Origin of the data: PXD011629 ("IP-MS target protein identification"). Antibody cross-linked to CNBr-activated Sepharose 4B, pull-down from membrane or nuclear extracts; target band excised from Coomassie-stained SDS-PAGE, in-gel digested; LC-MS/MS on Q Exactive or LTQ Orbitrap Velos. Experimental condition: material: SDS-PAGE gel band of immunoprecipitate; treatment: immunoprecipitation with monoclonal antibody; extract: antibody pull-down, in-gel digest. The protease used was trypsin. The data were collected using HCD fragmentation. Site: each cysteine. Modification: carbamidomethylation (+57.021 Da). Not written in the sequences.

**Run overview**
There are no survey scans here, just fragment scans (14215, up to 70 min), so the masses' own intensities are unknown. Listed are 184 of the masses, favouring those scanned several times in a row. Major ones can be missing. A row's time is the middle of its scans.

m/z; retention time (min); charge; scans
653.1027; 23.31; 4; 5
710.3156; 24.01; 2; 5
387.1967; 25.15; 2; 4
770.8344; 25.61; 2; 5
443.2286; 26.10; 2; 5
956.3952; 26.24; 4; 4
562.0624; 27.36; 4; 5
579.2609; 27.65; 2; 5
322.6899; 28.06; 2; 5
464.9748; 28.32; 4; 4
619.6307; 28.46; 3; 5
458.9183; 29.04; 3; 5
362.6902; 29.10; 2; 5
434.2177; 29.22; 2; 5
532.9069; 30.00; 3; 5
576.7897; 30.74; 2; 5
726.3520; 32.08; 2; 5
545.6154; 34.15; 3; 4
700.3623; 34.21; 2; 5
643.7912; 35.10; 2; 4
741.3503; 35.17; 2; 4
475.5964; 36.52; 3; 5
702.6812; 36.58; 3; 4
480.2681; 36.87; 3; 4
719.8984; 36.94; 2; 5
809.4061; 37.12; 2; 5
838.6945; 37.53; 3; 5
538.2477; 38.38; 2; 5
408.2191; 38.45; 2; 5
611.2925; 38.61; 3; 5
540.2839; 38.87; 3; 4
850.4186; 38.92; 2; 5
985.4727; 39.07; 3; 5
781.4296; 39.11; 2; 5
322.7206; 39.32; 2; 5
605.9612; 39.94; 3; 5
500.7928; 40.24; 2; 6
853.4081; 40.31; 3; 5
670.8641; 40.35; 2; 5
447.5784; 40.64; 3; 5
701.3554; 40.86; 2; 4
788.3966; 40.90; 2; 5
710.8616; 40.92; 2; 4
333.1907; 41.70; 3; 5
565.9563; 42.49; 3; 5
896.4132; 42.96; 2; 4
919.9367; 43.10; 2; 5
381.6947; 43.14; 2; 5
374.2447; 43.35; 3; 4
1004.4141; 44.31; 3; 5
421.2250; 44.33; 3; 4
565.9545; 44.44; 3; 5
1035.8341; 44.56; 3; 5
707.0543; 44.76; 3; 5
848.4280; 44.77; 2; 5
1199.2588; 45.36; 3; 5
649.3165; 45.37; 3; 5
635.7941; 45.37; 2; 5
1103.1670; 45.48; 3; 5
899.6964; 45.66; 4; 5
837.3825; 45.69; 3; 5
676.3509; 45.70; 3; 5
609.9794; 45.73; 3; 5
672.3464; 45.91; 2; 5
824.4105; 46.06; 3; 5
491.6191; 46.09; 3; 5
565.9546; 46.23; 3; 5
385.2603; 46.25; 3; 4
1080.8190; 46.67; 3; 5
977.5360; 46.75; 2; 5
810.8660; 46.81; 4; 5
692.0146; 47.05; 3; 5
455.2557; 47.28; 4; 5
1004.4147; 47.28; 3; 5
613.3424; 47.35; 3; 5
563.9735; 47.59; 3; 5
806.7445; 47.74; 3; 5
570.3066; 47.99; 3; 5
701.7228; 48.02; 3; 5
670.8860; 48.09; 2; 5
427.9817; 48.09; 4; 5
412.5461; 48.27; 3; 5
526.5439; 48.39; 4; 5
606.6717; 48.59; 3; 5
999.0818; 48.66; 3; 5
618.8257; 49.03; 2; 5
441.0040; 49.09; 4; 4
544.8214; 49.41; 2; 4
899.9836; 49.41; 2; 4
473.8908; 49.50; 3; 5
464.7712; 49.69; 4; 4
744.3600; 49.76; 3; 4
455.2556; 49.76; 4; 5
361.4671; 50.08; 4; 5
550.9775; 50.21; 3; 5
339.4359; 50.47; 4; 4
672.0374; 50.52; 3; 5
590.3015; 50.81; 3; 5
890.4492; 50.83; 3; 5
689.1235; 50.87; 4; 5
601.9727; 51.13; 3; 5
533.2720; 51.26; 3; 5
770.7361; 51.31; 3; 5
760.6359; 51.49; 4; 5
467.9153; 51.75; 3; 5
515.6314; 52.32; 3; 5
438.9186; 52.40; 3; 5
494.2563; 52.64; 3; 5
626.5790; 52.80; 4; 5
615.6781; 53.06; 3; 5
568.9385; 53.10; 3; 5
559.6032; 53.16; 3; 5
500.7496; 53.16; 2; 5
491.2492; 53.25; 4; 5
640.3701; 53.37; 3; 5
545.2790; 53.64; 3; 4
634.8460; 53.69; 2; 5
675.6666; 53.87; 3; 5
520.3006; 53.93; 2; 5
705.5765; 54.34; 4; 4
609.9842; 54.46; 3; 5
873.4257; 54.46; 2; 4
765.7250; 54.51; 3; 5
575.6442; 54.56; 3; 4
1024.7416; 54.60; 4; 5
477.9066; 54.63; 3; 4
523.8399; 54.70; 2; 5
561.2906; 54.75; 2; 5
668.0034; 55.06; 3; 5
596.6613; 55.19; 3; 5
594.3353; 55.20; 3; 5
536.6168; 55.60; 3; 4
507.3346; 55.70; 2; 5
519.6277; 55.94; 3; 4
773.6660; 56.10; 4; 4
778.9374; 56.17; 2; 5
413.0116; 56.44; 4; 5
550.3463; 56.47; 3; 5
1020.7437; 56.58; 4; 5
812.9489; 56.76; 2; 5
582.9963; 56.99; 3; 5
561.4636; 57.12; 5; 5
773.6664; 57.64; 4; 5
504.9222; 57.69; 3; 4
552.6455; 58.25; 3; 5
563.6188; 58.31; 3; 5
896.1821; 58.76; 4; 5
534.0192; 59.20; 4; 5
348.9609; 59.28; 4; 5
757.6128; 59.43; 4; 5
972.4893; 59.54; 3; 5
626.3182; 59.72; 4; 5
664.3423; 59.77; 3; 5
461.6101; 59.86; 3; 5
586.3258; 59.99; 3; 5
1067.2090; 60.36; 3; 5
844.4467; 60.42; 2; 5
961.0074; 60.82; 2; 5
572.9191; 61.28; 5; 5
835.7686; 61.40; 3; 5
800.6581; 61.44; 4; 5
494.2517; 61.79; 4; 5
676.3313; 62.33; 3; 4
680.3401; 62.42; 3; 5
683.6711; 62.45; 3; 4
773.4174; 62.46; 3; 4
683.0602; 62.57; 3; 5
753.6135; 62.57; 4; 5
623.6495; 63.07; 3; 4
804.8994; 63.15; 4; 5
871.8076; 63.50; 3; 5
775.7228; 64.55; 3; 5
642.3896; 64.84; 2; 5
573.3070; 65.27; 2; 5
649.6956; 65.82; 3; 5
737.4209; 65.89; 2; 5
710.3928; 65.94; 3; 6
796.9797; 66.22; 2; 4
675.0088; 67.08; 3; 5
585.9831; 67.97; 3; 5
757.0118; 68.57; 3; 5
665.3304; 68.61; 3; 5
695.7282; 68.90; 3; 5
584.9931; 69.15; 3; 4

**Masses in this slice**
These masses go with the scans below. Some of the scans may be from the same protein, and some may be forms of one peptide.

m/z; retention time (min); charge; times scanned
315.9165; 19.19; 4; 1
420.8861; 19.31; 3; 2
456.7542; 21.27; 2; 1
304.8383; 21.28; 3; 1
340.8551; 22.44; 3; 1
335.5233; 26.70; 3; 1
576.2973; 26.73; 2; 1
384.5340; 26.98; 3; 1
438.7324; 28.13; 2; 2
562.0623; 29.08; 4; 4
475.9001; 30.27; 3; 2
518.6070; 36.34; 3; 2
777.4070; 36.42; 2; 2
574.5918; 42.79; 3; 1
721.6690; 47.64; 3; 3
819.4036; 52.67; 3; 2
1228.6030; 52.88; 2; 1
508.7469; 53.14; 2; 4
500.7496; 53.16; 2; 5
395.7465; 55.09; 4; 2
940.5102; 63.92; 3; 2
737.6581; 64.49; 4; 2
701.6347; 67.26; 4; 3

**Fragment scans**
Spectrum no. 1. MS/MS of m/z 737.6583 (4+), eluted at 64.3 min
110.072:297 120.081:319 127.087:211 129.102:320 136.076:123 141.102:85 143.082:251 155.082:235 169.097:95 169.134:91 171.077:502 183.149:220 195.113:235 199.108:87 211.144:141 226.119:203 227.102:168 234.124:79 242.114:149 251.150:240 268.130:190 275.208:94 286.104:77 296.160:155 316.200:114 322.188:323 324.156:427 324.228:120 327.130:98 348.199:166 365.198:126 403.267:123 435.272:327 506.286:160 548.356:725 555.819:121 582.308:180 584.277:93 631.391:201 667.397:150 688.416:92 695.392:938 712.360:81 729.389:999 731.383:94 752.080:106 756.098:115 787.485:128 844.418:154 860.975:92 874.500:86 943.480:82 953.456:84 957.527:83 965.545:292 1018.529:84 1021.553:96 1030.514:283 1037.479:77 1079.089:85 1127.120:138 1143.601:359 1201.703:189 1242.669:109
Candidate peptides:
1. LHALLM(ox)PPEPIIINHVISVDPNDQKK 99%
Protein: SWI/SNF-related matrix-associated actin-dependent regulator of chromatin subfamily D member 1 (SMARCD1, Q96GM5, Homo sapiens)
Peak assignments: 110.072 is Imm-H; 129.102 is y1-H2O; 183.149 is PI-CO internal; 195.113 is PP internal; 199.108 is PE-CO internal; 211.144 is PI internal; 227.102 is PE internal; 251.150 is b2; 275.208 is y2; 322.188 is b3; 324.156 is PPE internal; 324.228 is PII internal; 327.130 is DPN internal; 348.199 is b6++; 365.198 is y6++; 403.267 is y3; 435.272 is b4; 548.356 is b5; 631.391 is b6-CH4SO; 667.397 is a6; 688.416 is PIIINH internal; 695.392 is b6; 712.360 is y6-NH3; 729.389 is y6; 844.418 is y7; 943.480 is y8; 965.545 is y17++; 1021.553 is y18-NH3++; 1030.514 is y9; 1127.120 is y20++; 1143.601 is y10; 1242.669 is y11

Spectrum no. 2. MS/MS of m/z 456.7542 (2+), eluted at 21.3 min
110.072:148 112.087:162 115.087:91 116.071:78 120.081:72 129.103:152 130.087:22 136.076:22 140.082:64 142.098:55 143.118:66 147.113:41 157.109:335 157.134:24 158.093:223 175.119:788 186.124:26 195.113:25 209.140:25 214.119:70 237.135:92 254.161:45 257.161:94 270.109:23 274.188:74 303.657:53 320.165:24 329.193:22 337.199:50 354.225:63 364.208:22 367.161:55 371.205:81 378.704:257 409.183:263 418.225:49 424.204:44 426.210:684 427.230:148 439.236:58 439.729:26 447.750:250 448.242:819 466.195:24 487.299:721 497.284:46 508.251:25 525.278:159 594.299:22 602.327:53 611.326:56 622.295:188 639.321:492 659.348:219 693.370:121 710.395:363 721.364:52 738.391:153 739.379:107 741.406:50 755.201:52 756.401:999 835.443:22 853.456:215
Candidate peptides:
1. RPGDVNVR 99%
Protein: SWI/SNF-related matrix-associated actin-dependent regulator of chromatin subfamily D member 1 (SMARCD1, Q96GM5, Homo sapiens)
Peak assignments: 112.087 is Imm-R-NH3; 157.109 is y1-H2O; 158.093 is y1-NH3; 175.119 is y1; 186.124 is VN-CO internal; 214.119 is VN internal; 237.135 is b2-NH3; 254.161 is b2; 257.161 is y2-NH3; 270.109 is PGD internal; 274.188 is y2; 320.165 is b6++; 371.205 is y3-NH3; 378.704 is y7++; 409.183 is b4-NH3; 426.210 is b4; 447.750 is p-H2O++; 448.242 is p-NH3++; 487.299 is y4; 497.284 is a5; 508.251 is b5-NH3; 525.278 is b5; 602.327 is y5; 611.326 is a6; 622.295 is b6-NH3; 639.321 is b6; 659.348 is y6; 710.395 is a7; 721.364 is b7-NH3; 738.391 is b7; 739.379 is y7-NH3; 756.401 is y7

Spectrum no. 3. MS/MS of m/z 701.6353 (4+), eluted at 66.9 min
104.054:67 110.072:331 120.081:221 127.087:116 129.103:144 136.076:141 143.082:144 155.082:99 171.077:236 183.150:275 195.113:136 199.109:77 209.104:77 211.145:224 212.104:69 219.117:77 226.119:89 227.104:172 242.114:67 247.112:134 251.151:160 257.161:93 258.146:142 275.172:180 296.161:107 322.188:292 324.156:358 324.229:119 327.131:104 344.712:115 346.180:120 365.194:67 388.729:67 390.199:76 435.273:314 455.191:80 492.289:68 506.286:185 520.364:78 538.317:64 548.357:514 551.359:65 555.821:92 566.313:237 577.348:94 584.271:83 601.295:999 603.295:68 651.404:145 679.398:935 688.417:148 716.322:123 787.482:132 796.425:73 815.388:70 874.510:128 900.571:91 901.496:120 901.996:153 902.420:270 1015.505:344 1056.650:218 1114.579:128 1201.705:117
Relative to scan 1, this peptide measures about 144.09 Da lighter. Shared peaks include that scan's b2, b3, b4 and b5.
Candidate peptides:
1. LHALLMPPEPIIINHVISVDPNDQK 99%
Protein: SWI/SNF-related matrix-associated actin-dependent regulator of chromatin subfamily D member 1 (SMARCD1, Q96GM5, Homo sapiens)
Peak assignments: 104.054 is Imm-M; 110.072 is Imm-H; 129.103 is y1-H2O; 183.150 is PI-CO internal; 195.113 is PP internal; 199.109 is PE-CO internal; 209.104 is HA internal; 211.145 is PI internal; 212.104 is PN internal; 227.104 is PE internal; 251.151 is b2; 257.161 is y2-H2O; 258.146 is y2-NH3; 275.172 is y2; 322.188 is b3; 324.156 is PPE internal; 324.229 is PII internal; 327.131 is DPN internal; 365.194 is INH internal; 388.729 is b7++; 390.199 is y3; 435.273 is b4; 455.191 is PNDQ internal; 520.364 is a5; 548.357 is b5; 551.359 is PIIIN internal; 584.271 is y5-NH3; 601.295 is y5; 651.404 is a6; 679.398 is b6; 688.417 is PIIINH internal; 716.322 is y6; 796.425 is y14++; 815.388 is y7; 901.496 is y16++; 901.996 is y16++ isotope; 902.420 is y8; 1015.505 is y9; 1114.579 is y10

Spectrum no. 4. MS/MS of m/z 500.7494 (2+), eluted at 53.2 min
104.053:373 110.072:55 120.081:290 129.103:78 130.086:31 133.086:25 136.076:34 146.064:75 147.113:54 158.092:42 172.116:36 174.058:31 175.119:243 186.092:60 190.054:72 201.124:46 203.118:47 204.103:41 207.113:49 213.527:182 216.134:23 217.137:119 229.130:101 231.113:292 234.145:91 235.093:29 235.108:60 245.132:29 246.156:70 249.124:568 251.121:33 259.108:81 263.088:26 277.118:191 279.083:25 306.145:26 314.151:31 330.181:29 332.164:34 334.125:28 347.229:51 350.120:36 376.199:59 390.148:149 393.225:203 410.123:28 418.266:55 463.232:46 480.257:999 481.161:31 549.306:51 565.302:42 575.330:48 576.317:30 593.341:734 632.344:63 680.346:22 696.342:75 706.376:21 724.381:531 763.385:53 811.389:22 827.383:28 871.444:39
Candidate peptides:
1. EFMLSFAR 99%
Protein: SWI/SNF-related matrix-associated actin-dependent regulator of chromatin subfamily D member 1 (SMARCD1, Q96GM5, Homo sapiens)
Peak assignments: 104.053 is Imm-M; 120.081 is Imm-F; 158.092 is y1-NH3; 175.119 is y1; 201.124 is LS internal; 207.113 is SF-CO internal; 217.137 is ML-CO internal; 229.130 is y2-NH3; 235.108 is SF internal; 245.132 is ML internal; 246.156 is y2; 249.124 is a2; 259.108 is b2-H2O; 277.118 is b2; 306.145 is SFA internal; 314.151 is MLS-H2O internal; 332.164 is MLS internal; 376.199 is y3-NH3; 390.148 is b3-H2O; 393.225 is y3; 463.232 is y4-NH3; 480.257 is y4; 575.330 is y5-H2O; 576.317 is y5-NH3; 593.341 is y5; 706.376 is y6-H2O; 724.381 is y6; 871.444 is y7

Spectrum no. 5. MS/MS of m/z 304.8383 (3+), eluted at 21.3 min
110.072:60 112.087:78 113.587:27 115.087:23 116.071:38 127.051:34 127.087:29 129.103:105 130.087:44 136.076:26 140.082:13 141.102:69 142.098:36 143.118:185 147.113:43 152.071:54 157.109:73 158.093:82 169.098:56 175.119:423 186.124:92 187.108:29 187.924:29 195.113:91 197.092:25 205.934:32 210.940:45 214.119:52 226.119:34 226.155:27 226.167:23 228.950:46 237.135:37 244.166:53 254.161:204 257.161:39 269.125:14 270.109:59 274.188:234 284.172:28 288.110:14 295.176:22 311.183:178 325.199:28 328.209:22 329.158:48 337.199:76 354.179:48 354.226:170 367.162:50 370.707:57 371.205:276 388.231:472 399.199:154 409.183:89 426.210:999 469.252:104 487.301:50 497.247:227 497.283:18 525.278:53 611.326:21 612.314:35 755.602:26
The same neutral mass as scan 2, in a different charge state and at about the same time. Shared peaks include that scan's b2, b4, b5, y1, y2 and y4.
Candidate peptides:
1. RPGDVNVR 99%
Protein: SWI/SNF-related matrix-associated actin-dependent regulator of chromatin subfamily D member 1 (SMARCD1, Q96GM5, Homo sapiens)
Peak assignments: 112.087 is Imm-R-NH3; 157.109 is y1-H2O; 158.093 is y1-NH3; 175.119 is y1; 186.124 is VN-CO internal; 214.119 is VN internal; 226.167 is a2; 237.135 is b2-NH3; 254.161 is b2; 257.161 is y2-NH3; 270.109 is PGD internal; 274.188 is y2; 311.183 is b3; 371.205 is y3-NH3; 388.231 is y3; 409.183 is b4-NH3; 426.210 is b4; 487.301 is y4; 497.283 is a5; 525.278 is b5

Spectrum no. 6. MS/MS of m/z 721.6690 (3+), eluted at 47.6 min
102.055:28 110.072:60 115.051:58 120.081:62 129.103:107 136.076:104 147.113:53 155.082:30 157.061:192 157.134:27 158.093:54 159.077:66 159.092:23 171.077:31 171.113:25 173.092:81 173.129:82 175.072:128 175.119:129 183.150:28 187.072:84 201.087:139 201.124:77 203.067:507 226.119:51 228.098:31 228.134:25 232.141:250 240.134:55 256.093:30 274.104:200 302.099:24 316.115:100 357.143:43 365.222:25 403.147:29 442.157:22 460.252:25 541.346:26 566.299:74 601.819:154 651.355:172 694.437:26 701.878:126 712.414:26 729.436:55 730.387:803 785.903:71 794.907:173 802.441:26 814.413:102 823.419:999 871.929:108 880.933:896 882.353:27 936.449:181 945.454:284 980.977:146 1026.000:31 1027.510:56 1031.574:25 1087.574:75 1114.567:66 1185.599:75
Candidate peptides:
1. SDAEDGEGTVASWELRVEGR 99%
Protein: SWI/SNF-related matrix-associated actin-dependent regulator of chromatin subfamily D member 1 (SMARCD1, Q96GM5, Homo sapiens)
Peak assignments: 102.055 is Imm-E; 158.093 is y1-NH3; 159.077 is GT internal; 159.092 is Imm-W; 171.113 is VA internal; 173.092 is AE-CO internal; 173.129 is TV-CO internal; 175.072 is a2; 175.119 is y1; 187.072 is DA internal; 201.087 is AE internal; 201.124 is TV internal; 203.067 is b2; 232.141 is y2; 256.093 is b3-H2O; 274.104 is b3; 302.099 is EDG internal; 316.115 is DAE internal; 365.222 is y6++; 403.147 is b4; 460.252 is y4; 566.299 is y9++; 601.819 is y10++; 651.355 is y11++; 701.878 is y12++; 712.414 is y6-NH3; 729.436 is y6; 730.387 is y13++; 785.903 is y14-H2O++; 794.907 is y14++; 814.413 is y15-H2O++; 823.419 is y15++; 871.929 is y16-H2O++; 880.933 is y16++; 936.449 is y17-H2O++; 945.454 is y17++; 980.977 is y18++; 1114.567 is y9-NH3; 1185.599 is y10-NH3

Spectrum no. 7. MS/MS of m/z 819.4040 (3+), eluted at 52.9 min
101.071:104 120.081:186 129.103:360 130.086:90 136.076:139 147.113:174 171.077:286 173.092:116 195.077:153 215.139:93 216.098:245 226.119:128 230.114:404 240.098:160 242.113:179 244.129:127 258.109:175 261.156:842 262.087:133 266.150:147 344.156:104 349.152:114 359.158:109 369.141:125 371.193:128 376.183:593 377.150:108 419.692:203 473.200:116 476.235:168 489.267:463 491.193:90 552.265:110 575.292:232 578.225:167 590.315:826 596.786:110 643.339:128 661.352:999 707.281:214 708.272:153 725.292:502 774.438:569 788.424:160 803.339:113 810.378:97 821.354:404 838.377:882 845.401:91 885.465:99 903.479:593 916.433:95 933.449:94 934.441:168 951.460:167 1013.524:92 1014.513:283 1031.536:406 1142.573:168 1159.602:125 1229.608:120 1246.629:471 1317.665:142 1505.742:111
Candidate peptides:
1. TQM(ox)NSFLLSTASQQEIATLDNK 99%
Protein: SWI/SNF-related matrix-associated actin-dependent regulator of chromatin subfamily D member 1 (SMARCD1, Q96GM5, Homo sapiens)
Peak assignments: 101.071 is Imm-Q; 120.081 is Imm-F; 129.103 is y1-H2O; 130.086 is y1-NH3; 147.113 is y1; 173.092 is TA internal; 215.139 is TL internal; 216.098 is SQ internal; 230.114 is b2; 240.098 is QE-H2O internal; 244.129 is y2-NH3; 258.109 is QE internal; 261.156 is y2; 262.087 is M(ox)N internal; 344.156 is SQQ internal; 349.152 is a3; 359.158 is y3-NH3; 371.193 is QEI internal; 376.183 is y3; 377.150 is b3; 473.200 is SQQE internal; 489.267 is y4; 491.193 is b4; 578.225 is b5; 590.315 is y5; 643.339 is y6-H2O; 661.352 is y6; 707.281 is b6-H2O; 708.272 is b6-NH3; 725.292 is b6; 774.438 is y7; 810.378 is a7; 821.354 is b7-NH3; 838.377 is b7; 885.465 is y8-H2O; 903.479 is y8; 933.449 is b8-H2O; 934.441 is b8-NH3; 951.460 is b8; 1013.524 is y9-H2O; 1014.513 is y9-NH3; 1031.536 is y9; 1142.573 is y10-NH3; 1159.602 is y10; 1229.608 is y11-NH3; 1246.629 is y11; 1317.665 is y12; 1505.742 is y14

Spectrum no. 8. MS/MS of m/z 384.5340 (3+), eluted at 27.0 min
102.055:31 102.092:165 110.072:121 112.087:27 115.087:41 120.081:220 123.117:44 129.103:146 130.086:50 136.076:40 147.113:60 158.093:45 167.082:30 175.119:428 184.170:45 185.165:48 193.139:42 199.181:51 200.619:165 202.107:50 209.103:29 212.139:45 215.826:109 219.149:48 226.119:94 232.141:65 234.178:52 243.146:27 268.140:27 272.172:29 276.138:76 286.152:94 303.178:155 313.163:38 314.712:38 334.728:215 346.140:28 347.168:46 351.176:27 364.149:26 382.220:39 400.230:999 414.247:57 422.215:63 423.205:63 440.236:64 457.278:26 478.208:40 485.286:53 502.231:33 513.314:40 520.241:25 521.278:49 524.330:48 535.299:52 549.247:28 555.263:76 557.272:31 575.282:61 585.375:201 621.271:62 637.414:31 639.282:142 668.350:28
Candidate peptides:
1. M(ox)KFSEIPQR 98%
Protein: SWI/SNF-related matrix-associated actin-dependent regulator of chromatin subfamily D member 1 (SMARCD1, Q96GM5, Homo sapiens)
Peak assignments: 102.055 is Imm-E; 112.087 is Imm-R-NH3; 120.081 is Imm-F; 158.093 is y1-NH3; 175.119 is y1; 200.619 is y3++; 212.139 is b2-CH4SO; 226.119 is PQ internal; 276.138 is b2; 286.152 is y2-NH3; 303.178 is y2; 346.140 is FSE-H2O internal; 364.149 is FSE internal; 382.220 is y3-H2O; 400.230 is y3; 423.205 is b3; 513.314 is y4; 575.282 is b5-CH4SO; 621.271 is b5-H2O; 639.282 is b5

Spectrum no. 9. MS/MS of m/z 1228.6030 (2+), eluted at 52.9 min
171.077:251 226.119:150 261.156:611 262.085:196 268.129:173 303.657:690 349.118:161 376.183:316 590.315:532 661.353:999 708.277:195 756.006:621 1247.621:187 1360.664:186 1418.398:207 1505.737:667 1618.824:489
Same neutral mass as scan 7, at another charge and at about the same time. Shared peaks include that scan's y2, y3, y5, y6 and y14.
Candidate peptides:
1. TQM(ox)NSFLLSTASQQEIATLDNK 90%
Protein: SWI/SNF-related matrix-associated actin-dependent regulator of chromatin subfamily D member 1 (SMARCD1, Q96GM5, Homo sapiens)
Peak assignments: 261.156 is y2; 262.085 is M(ox)N internal; 349.118 is M(ox)NS internal; 376.183 is y3; 590.315 is y5; 661.353 is y6; 1505.737 is y14; 1618.824 is y15

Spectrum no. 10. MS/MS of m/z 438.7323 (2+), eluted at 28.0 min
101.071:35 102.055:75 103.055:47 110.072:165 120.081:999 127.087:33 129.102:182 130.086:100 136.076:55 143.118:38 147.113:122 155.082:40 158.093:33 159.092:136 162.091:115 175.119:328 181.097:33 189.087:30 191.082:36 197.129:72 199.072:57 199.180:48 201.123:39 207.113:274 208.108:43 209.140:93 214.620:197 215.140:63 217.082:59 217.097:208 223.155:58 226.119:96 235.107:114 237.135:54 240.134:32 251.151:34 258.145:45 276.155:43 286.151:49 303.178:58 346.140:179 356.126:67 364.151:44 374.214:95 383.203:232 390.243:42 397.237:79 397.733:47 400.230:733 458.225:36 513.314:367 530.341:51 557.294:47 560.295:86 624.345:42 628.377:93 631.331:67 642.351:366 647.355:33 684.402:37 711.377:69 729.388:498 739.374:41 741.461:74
Relative to scan 8, the neutral mass is about 275.13 Da lighter. Recurring here: that scan's y1, y2, y3 and y4. Shifted by that mass: that scan's b5 to 364.151 (b3 here).
Candidate peptides:
1. FSEIPQR 99%
Protein: SWI/SNF-related matrix-associated actin-dependent regulator of chromatin subfamily D member 1 (SMARCD1, Q96GM5, Homo sapiens) (or a close relative)
Peak assignments: 101.071 is Imm-Q; 102.055 is Imm-E; 120.081 is Imm-F; 158.093 is y1-NH3; 175.119 is y1; 189.087 is SE-CO internal; 199.072 is SE-H2O internal; 207.113 is a2; 217.082 is SE internal; 217.097 is b2-H2O; 226.119 is PQ internal; 235.107 is b2; 286.151 is y2-NH3; 303.178 is y2; 346.140 is b3-H2O; 364.151 is b3; 383.203 is y3-NH3; 400.230 is y3; 513.314 is y4; 624.345 is y5-H2O; 642.351 is y5; 711.377 is y6-H2O; 729.388 is y6

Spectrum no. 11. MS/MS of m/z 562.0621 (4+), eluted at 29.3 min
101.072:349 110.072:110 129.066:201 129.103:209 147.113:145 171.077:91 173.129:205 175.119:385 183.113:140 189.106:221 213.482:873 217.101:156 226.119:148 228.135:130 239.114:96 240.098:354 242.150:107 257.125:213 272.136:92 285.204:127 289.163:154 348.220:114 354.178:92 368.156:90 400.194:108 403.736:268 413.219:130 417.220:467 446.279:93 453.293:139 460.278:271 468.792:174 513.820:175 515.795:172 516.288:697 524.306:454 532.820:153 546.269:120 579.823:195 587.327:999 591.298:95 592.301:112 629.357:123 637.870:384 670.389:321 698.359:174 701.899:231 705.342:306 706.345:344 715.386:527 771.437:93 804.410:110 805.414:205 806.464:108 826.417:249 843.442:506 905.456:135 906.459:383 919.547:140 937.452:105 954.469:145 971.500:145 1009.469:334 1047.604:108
Candidate peptides:
1. KRPAPQQIQQVQQQAVQNR 99%
Protein: SWI/SNF-related matrix-associated actin-dependent regulator of chromatin subfamily D member 1 (SMARCD1, Q96GM5, Homo sapiens)
Peak assignments: 101.072 is Imm-Q; 175.119 is y1; 226.119 is PQ internal; 228.135 is QV internal; 242.150 is QI internal; 257.125 is QQ internal; 272.136 is y2-NH3; 285.204 is b2; 289.163 is y2; 354.178 is PQQ internal; 400.194 is y3-NH3; 403.736 is b7++; 417.220 is y3; 453.293 is b4; 460.278 is b8++; 515.795 is b9-NH3++; 516.288 is y4; 524.306 is b9++; 579.823 is b10-NH3++; 587.327 is y5; 629.357 is b11-NH3++; 637.870 is b11++; 698.359 is y6-NH3; 701.899 is b12++; 715.386 is y6; 806.464 is b7; 826.417 is y7-NH3; 843.442 is y7; 919.547 is b8; 954.469 is y8-NH3; 971.500 is y8; 1047.604 is b9

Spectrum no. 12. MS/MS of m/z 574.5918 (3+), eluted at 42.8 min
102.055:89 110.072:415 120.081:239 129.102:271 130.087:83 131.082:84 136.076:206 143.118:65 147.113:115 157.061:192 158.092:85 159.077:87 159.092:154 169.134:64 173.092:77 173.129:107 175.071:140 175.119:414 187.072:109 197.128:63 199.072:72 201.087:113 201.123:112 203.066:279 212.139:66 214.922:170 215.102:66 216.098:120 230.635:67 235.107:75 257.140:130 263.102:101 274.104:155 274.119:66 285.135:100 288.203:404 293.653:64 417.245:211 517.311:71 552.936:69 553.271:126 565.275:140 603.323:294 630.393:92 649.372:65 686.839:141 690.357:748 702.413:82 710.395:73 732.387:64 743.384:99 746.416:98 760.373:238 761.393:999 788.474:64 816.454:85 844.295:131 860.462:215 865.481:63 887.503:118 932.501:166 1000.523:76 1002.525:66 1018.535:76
Relative to scan 6, the neutral mass is about 441.23 Da lighter. Recurring here: that scan's b2, b3 and y1. Shifted by that mass: scan 6's y6 to 288.203 (y2 here).
Candidate peptides:
1. SDAEDGEGTVASWELR 99%
Protein: SWI/SNF-related matrix-associated actin-dependent regulator of chromatin subfamily D member 1 (SMARCD1, Q96GM5, Homo sapiens)
Peak assignments: 102.055 is Imm-E; 131.082 is GT-CO internal; 158.092 is y1-NH3; 159.077 is GT internal; 159.092 is Imm-W; 173.092 is AE-CO internal; 173.129 is TV-CO internal; 175.071 is a2; 175.119 is y1; 187.072 is DA internal; 201.087 is AE internal; 201.123 is TV internal; 203.066 is b2; 274.104 is b3; 274.119 is SW internal; 288.203 is y2; 293.653 is y4-NH3++; 417.245 is y3; 603.323 is y4; 690.357 is y5; 743.384 is y6-H2O; 761.393 is y6; 844.295 is b9-H2O; 860.462 is y7; 1000.523 is y9-H2O; 1018.535 is y9

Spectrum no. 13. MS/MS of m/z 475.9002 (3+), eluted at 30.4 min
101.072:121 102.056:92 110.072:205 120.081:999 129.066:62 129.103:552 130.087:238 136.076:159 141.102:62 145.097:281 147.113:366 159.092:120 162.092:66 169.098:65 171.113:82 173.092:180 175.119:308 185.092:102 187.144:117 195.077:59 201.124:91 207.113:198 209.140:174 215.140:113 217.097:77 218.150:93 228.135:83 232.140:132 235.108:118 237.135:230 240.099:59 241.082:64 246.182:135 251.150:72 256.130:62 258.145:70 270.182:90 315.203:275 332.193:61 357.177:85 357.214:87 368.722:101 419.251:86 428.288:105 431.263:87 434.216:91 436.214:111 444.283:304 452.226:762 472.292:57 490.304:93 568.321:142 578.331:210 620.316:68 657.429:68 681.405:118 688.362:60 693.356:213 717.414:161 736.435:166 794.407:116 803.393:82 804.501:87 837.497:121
Candidate peptides:
1. TATTQETDGFQVK 99%
Protein: SWI/SNF-related matrix-associated actin-dependent regulator of chromatin subfamily D member 1 (SMARCD1, Q96GM5, Homo sapiens)
Peak assignments: 101.072 is Imm-Q; 102.056 is Imm-E; 120.081 is Imm-F; 129.103 is y1-H2O; 130.087 is y1-NH3; 145.097 is a2; 147.113 is y1; 173.092 is b2; 246.182 is y2; 256.130 is b3-H2O; 357.177 is b4-H2O; 357.214 is y3-NH3; 578.331 is y5; 693.356 is y6; 794.407 is y7
Probably co-isolated: HVTNPAFTKLPAK/3 at m/z 475.27, with 218.150 is y2; 237.135 is b2; 315.203 is y3; 428.288 is y4; 452.226 is b4; 620.316 is b6; 657.429 is y6; 804.501 is y7

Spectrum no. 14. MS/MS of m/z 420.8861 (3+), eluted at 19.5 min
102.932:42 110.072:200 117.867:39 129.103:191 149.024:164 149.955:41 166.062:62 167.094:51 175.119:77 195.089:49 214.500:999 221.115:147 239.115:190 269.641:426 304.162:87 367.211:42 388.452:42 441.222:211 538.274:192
Candidate peptides:
1. THKLQDPHER 99%
Protein: SWI/SNF-related matrix-associated actin-dependent regulator of chromatin subfamily D member 1 (SMARCD1, Q96GM5, Homo sapiens)
Peak assignments: 110.072 is Imm-H; 175.119 is y1; 221.115 is y3++; 239.115 is b2; 269.641 is y4++; 304.162 is y2; 367.211 is b3; 441.222 is y3; 538.274 is y4

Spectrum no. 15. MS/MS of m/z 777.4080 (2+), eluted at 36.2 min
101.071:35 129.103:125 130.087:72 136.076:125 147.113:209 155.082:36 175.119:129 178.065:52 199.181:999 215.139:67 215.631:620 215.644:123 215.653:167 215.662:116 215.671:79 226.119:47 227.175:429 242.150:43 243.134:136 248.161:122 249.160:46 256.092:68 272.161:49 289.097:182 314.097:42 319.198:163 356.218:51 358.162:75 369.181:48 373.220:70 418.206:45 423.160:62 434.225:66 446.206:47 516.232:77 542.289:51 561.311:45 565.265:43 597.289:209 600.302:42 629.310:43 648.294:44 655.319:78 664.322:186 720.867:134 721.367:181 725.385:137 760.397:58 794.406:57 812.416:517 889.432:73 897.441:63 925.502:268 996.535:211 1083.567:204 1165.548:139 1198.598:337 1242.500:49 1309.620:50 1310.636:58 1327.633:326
Candidate peptides:
1. LLEDSALSKYDATK 99%
Protein: SWI/SNF-related matrix-associated actin-dependent regulator of chromatin subfamily D member 1 (SMARCD1, Q96GM5, Homo sapiens)
Peak assignments: 129.103 is y1-H2O; 130.087 is y1-NH3; 136.076 is Imm-Y; 147.113 is y1; 199.181 is a2; 215.139 is LE-CO internal; 227.175 is b2; 243.134 is LE internal; 248.161 is y2; 272.161 is SAL internal; 319.198 is y3; 356.218 is b3; 358.162 is LED internal; 434.225 is y4; 542.289 is y10++; 597.289 is y5; 629.310 is b6; 655.319 is y12-H2O++; 664.322 is y12++; 720.867 is y13++; 721.367 is y13++ isotope; 725.385 is y6; 794.406 is y7-H2O; 812.416 is y7; 925.502 is y8; 996.535 is y9; 1083.567 is y10; 1198.598 is y11; 1309.620 is y12-H2O; 1327.633 is y12

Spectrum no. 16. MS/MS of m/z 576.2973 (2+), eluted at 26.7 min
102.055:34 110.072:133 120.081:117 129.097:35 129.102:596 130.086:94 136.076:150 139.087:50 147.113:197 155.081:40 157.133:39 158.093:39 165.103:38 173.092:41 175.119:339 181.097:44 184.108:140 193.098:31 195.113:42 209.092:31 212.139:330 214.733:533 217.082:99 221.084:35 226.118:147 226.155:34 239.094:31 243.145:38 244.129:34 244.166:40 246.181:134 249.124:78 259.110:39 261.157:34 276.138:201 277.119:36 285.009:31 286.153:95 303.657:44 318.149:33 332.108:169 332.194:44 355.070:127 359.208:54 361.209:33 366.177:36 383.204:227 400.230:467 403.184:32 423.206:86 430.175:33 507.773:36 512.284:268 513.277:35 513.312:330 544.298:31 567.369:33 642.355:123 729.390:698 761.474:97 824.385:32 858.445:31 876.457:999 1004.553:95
Same neutral mass as scan 8, in a different charge state and at about the same time. Recurring here: scan 8's b2, b3, y1, y3 and y4.
Candidate peptides:
1. M(ox)KFSEIPQR 99%
Protein: SWI/SNF-related matrix-associated actin-dependent regulator of chromatin subfamily D member 1 (SMARCD1, Q96GM5, Homo sapiens)
Peak assignments: 102.055 is Imm-E; 120.081 is Imm-F; 158.093 is y1-NH3; 175.119 is y1; 212.139 is b2-CH4SO; 217.082 is SE internal; 226.118 is PQ internal; 259.110 is b2-NH3; 276.138 is b2; 286.153 is y2-NH3; 359.208 is b3-CH4SO; 383.204 is y3-NH3; 400.230 is y3; 423.206 is b3; 513.312 is y4; 544.298 is p-CH4SO++; 642.355 is y5; 729.390 is y6; 858.445 is y7-H2O; 876.457 is y7; 1004.553 is y8

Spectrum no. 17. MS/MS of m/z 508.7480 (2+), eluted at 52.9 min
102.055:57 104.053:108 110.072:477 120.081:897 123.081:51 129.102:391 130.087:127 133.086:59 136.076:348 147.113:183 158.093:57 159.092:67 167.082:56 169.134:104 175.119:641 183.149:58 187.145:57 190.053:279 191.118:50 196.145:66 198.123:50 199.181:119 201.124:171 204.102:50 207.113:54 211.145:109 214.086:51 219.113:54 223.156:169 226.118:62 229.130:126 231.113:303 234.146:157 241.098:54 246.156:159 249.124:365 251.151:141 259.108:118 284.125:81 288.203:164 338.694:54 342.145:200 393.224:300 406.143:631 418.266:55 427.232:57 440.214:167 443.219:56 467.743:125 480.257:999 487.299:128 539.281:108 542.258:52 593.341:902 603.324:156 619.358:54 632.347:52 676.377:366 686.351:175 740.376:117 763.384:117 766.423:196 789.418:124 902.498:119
Compared with scan 4, this peptide measures about 16.00 Da heavier. The peaks in common include that scan's y1, y2, y3, y4 and y5. Shifted by that mass: that scan's y6 to 740.376.
Candidate peptides:
1. EFM(ox)LSFAR 99%
Protein: SWI/SNF-related matrix-associated actin-dependent regulator of chromatin subfamily D member 1 (SMARCD1, Q96GM5, Homo sapiens)
Peak assignments: 102.055 is a1; 104.053 is Imm-M; 120.081 is Imm-F; 158.093 is y1-NH3; 175.119 is y1; 191.118 is FA-CO internal; 201.124 is LS internal; 219.113 is FA internal; 229.130 is y2-NH3; 246.156 is y2; 249.124 is a2; 259.108 is b2-H2O; 393.224 is y3; 406.143 is b3-H2O; 480.257 is y4; 593.341 is y5; 676.377 is y6-CH4SO; 740.376 is y6

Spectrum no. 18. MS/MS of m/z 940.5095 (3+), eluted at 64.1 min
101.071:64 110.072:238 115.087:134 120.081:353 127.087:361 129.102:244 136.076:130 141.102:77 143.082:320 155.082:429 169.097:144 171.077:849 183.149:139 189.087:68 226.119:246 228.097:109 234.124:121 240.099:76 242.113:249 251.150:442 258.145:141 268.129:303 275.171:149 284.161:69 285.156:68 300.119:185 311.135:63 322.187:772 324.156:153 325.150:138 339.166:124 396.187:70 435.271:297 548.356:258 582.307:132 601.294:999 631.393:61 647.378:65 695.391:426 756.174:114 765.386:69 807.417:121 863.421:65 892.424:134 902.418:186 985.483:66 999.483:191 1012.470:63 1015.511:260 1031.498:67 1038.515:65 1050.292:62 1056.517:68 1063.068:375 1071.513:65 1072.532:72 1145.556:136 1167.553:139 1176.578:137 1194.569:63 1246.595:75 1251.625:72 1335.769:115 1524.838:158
Compared with scan 3, this peptide measures about 15.99 Da heavier. Recurring here: that scan's b2, b3, b4, b5, y2, y5, y8 and y9. Shifted by that mass: that scan's b6 to 695.391.
Candidate peptides:
1. LHALLM(ox)PPEPIIINHVISVDPNDQK 90%
Protein: SWI/SNF-related matrix-associated actin-dependent regulator of chromatin subfamily D member 1 (SMARCD1, Q96GM5, Homo sapiens)
Peak assignments: 101.071 is Imm-Q; 110.072 is Imm-H; 129.102 is y1-H2O; 251.150 is b2; 258.145 is y2-NH3; 275.171 is y2; 322.187 is b3; 324.156 is PPE internal; 435.271 is b4; 548.356 is b5; 601.294 is y5; 631.393 is b6-CH4SO; 647.378 is PPEPII internal; 695.391 is b6; 902.418 is y8; 1015.511 is y9; 1063.068 is y19++; 1251.625 is y11

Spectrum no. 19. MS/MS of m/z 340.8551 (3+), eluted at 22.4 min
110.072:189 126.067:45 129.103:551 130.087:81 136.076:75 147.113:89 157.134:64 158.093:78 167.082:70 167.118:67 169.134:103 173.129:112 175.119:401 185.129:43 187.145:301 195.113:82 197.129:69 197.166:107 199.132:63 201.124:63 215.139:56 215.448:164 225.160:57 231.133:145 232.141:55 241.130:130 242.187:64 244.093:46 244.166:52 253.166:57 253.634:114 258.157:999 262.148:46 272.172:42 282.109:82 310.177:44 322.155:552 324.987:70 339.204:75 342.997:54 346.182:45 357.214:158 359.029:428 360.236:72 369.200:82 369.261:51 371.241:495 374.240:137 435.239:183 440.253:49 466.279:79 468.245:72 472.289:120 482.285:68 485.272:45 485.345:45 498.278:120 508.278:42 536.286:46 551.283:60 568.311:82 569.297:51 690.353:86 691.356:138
Candidate peptides:
1. KLDQTIM(ox)R 99%
Protein: SWI/SNF-related matrix-associated actin-dependent regulator of chromatin subfamily D member 1 (SMARCD1, Q96GM5, Homo sapiens) (or a close relative)
Peak assignments: 158.093 is y1-NH3; 175.119 is y1; 225.160 is b2-NH3; 242.187 is b2; 258.157 is y2-CH4SO; 322.155 is y2; 339.204 is b3-H2O; 357.214 is b3; 371.241 is y3-CH4SO; 435.239 is y3; 468.245 is b4-NH3; 472.289 is y4-CH4SO; 485.272 is b4; 536.286 is y4; 568.311 is b5-H2O; 569.297 is b5-NH3

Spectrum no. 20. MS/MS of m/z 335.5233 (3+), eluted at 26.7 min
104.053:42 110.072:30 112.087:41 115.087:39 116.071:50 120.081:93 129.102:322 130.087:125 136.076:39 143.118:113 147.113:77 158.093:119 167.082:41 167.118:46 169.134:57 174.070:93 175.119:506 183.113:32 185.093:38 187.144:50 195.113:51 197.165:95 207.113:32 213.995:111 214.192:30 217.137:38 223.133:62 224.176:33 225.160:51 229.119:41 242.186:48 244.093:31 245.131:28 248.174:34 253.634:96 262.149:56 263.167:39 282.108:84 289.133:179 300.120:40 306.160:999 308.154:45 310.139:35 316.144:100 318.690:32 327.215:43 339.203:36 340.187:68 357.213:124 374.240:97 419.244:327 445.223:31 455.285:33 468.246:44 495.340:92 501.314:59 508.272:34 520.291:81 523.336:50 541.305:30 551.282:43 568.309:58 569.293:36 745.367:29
Against scan 19, this peptide measures about 16.00 Da lighter. Recurring here: that scan's b2, b3 and y1. Shifted by that mass: that scan's y2 to 306.160, y3 to 419.244, y4 to 520.291.
Candidate peptides:
1. KLDQTIMR 99%
Protein: SWI/SNF-related matrix-associated actin-dependent regulator of chromatin subfamily D member 1 (SMARCD1, Q96GM5, Homo sapiens) (or a close relative)
Peak assignments: 104.053 is Imm-M; 112.087 is Imm-R-NH3; 158.093 is y1-NH3; 175.119 is y1; 214.192 is a2; 217.137 is IM-CO internal; 224.176 is b2-H2O; 225.160 is b2-NH3; 229.119 is LD internal; 242.186 is b2; 244.093 is DQ internal; 245.131 is IM internal; 289.133 is y2-NH3; 306.160 is y2; 339.203 is b3-H2O; 340.187 is b3-NH3; 357.213 is b3; 419.244 is y3; 468.246 is b4-NH3; 520.291 is y4; 568.309 is b5-H2O; 569.293 is b5-NH3; 745.367 is y6-H2O

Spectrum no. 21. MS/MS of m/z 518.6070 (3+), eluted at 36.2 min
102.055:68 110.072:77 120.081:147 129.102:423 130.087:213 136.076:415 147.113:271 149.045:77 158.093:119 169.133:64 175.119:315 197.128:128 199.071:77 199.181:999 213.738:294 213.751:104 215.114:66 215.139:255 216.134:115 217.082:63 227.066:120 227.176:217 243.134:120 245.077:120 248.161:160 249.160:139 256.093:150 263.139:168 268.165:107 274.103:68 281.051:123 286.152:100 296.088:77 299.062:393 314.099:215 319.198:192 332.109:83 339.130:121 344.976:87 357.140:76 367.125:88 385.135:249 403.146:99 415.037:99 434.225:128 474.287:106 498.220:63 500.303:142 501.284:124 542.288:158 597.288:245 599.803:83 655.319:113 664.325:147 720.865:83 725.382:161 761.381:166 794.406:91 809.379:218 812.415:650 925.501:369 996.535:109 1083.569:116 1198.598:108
The same neutral mass as scan 15, in a different charge state and at about the same time. Recurring here: that scan's y7, y8, y9, y10, y10++, y11, y12++ and y13++.
Candidate peptides:
1. LLEDSALSKYDATK 99%
Protein: SWI/SNF-related matrix-associated actin-dependent regulator of chromatin subfamily D member 1 (SMARCD1, Q96GM5, Homo sapiens)
Peak assignments: 102.055 is Imm-E; 129.102 is y1-H2O; 130.087 is y1-NH3; 136.076 is Imm-Y; 147.113 is y1; 199.181 is a2; 215.139 is LE-CO internal; 216.134 is SK internal; 217.082 is ED-CO internal; 227.066 is ED-H2O internal; 227.176 is b2; 243.134 is LE internal; 245.077 is ED internal; 248.161 is y2; 256.093 is DSA-H2O internal; 274.103 is DSA internal; 314.099 is EDS-H2O internal; 319.198 is y3; 332.109 is EDS internal; 403.146 is EDSA internal; 434.225 is y4; 542.288 is y10++; 597.288 is y5; 599.803 is y11++; 655.319 is y12-H2O++; 664.325 is y12++; 720.865 is y13++; 725.382 is y6; 794.406 is y7-H2O; 812.415 is y7; 925.501 is y8; 996.535 is y9; 1083.569 is y10; 1198.598 is y11

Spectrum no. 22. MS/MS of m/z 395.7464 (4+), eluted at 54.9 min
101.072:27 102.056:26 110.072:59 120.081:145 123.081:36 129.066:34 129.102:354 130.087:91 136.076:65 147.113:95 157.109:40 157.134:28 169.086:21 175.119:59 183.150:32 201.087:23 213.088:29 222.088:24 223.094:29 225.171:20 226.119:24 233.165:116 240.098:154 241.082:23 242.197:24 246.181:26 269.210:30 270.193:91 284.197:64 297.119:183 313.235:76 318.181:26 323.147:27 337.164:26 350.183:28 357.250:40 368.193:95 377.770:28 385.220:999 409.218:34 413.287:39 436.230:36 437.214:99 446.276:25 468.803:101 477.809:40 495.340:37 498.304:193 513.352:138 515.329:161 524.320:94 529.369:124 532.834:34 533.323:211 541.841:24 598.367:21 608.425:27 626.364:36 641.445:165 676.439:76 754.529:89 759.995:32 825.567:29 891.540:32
Candidate peptides:
1. RLDIQEALKRPIK 99%
Protein: SWI/SNF-related matrix-associated actin-dependent regulator of chromatin subfamily D member 1 (SMARCD1, Q96GM5, Homo sapiens)
Peak assignments: 101.072 is Imm-Q; 102.056 is Imm-E; 129.102 is y1-H2O; 130.087 is y1-NH3; 147.113 is y1; 201.087 is EA internal; 242.197 is a2; 270.193 is b2; 357.250 is y3; 368.193 is b3-NH3; 377.770 is y6++; 385.220 is b3; 413.287 is y7++; 468.803 is y8-H2O++; 477.809 is y8++; 495.340 is y4-H2O; 498.304 is b4; 513.352 is y4; 532.834 is y9-H2O++; 533.323 is y9-NH3++; 541.841 is y9++; 598.367 is a5; 626.364 is b5; 641.445 is y5; 754.529 is y6; 825.567 is y7

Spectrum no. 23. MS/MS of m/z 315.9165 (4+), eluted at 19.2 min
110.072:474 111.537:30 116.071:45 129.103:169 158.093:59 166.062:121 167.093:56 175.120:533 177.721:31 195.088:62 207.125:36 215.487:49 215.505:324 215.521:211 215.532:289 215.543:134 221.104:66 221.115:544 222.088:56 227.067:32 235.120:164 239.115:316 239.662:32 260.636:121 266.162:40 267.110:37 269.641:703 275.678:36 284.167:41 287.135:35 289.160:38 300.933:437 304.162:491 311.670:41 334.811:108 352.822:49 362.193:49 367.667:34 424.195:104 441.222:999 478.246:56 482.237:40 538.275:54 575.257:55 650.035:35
The same neutral mass as scan 14, at another charge and at about the same time. Shared peaks include scan 14's b2, y1, y2, y3, y3++, y4 and y4++.
Candidate peptides:
1. THKLQDPHER 99%
Protein: SWI/SNF-related matrix-associated actin-dependent regulator of chromatin subfamily D member 1 (SMARCD1, Q96GM5, Homo sapiens)
Peak assignments: 110.072 is Imm-H; 158.093 is y1-NH3; 175.120 is y1; 207.125 is PH-CO internal; 221.104 is b2-H2O; 221.115 is y3++; 235.120 is PH internal; 239.115 is b2; 260.636 is y4-H2O++; 266.162 is HK internal; 267.110 is HE internal; 269.641 is y4++; 287.135 is y2-NH3; 304.162 is y2; 362.193 is b6++; 424.195 is y3-NH3; 441.222 is y3; 538.275 is y4

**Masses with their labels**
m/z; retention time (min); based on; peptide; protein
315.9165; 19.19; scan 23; THKLQDPHER; SMARCD1
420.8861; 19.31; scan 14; THKLQDPHER; SMARCD1
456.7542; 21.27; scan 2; RPGDVNVR; SMARCD1
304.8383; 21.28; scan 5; RPGDVNVR; SMARCD1
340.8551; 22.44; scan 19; KLDQTIM(ox)R; SMARCD1 (or a close relative)
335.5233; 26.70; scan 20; KLDQTIMR; SMARCD1 (or a close relative)
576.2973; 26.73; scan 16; M(ox)KFSEIPQR; SMARCD1
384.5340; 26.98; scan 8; M(ox)KFSEIPQR; SMARCD1
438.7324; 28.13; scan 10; FSEIPQR; SMARCD1 (or a close relative)
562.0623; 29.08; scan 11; KRPAPQQIQQVQQQAVQNR; SMARCD1
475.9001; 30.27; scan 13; TATTQETDGFQVK; SMARCD1
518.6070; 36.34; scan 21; LLEDSALSKYDATK; SMARCD1
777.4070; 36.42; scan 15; LLEDSALSKYDATK; SMARCD1
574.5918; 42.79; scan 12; SDAEDGEGTVASWELR; SMARCD1
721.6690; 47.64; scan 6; SDAEDGEGTVASWELRVEGR; SMARCD1
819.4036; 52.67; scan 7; TQM(ox)NSFLLSTASQQEIATLDNK; SMARCD1
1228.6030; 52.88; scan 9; TQM(ox)NSFLLSTASQQEIATLDNK; SMARCD1
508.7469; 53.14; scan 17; EFM(ox)LSFAR; SMARCD1
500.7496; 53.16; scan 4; EFMLSFAR; SMARCD1
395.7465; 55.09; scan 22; RLDIQEALKRPIK; SMARCD1
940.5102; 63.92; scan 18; LHALLM(ox)PPEPIIINHVISVDPNDQK; SMARCD1
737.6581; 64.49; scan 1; LHALLM(ox)PPEPIIINHVISVDPNDQKK; SMARCD1
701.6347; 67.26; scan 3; LHALLMPPEPIIINHVISVDPNDQK; SMARCD1

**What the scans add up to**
- Scans 1, 2, 3, 4, 5, 6, 7, 8, 9, 10, 11, 12, 13, 14, 15, 16, 17, 18, 19, 20, 21, 22 and 23: 15 peptides of SWI/SNF-related matrix-associated actin-dependent regulator of chromatin subfamily D member 1 (SMARCD1, Q96GM5, Homo sapiens). These scans cover residues 101-119, 156-163, 165-177, 195-228, 261-281, 325-334, 352-386, 402-423 and 439-446 of its 515 residues. 2 of the peptides could also come from a close relative.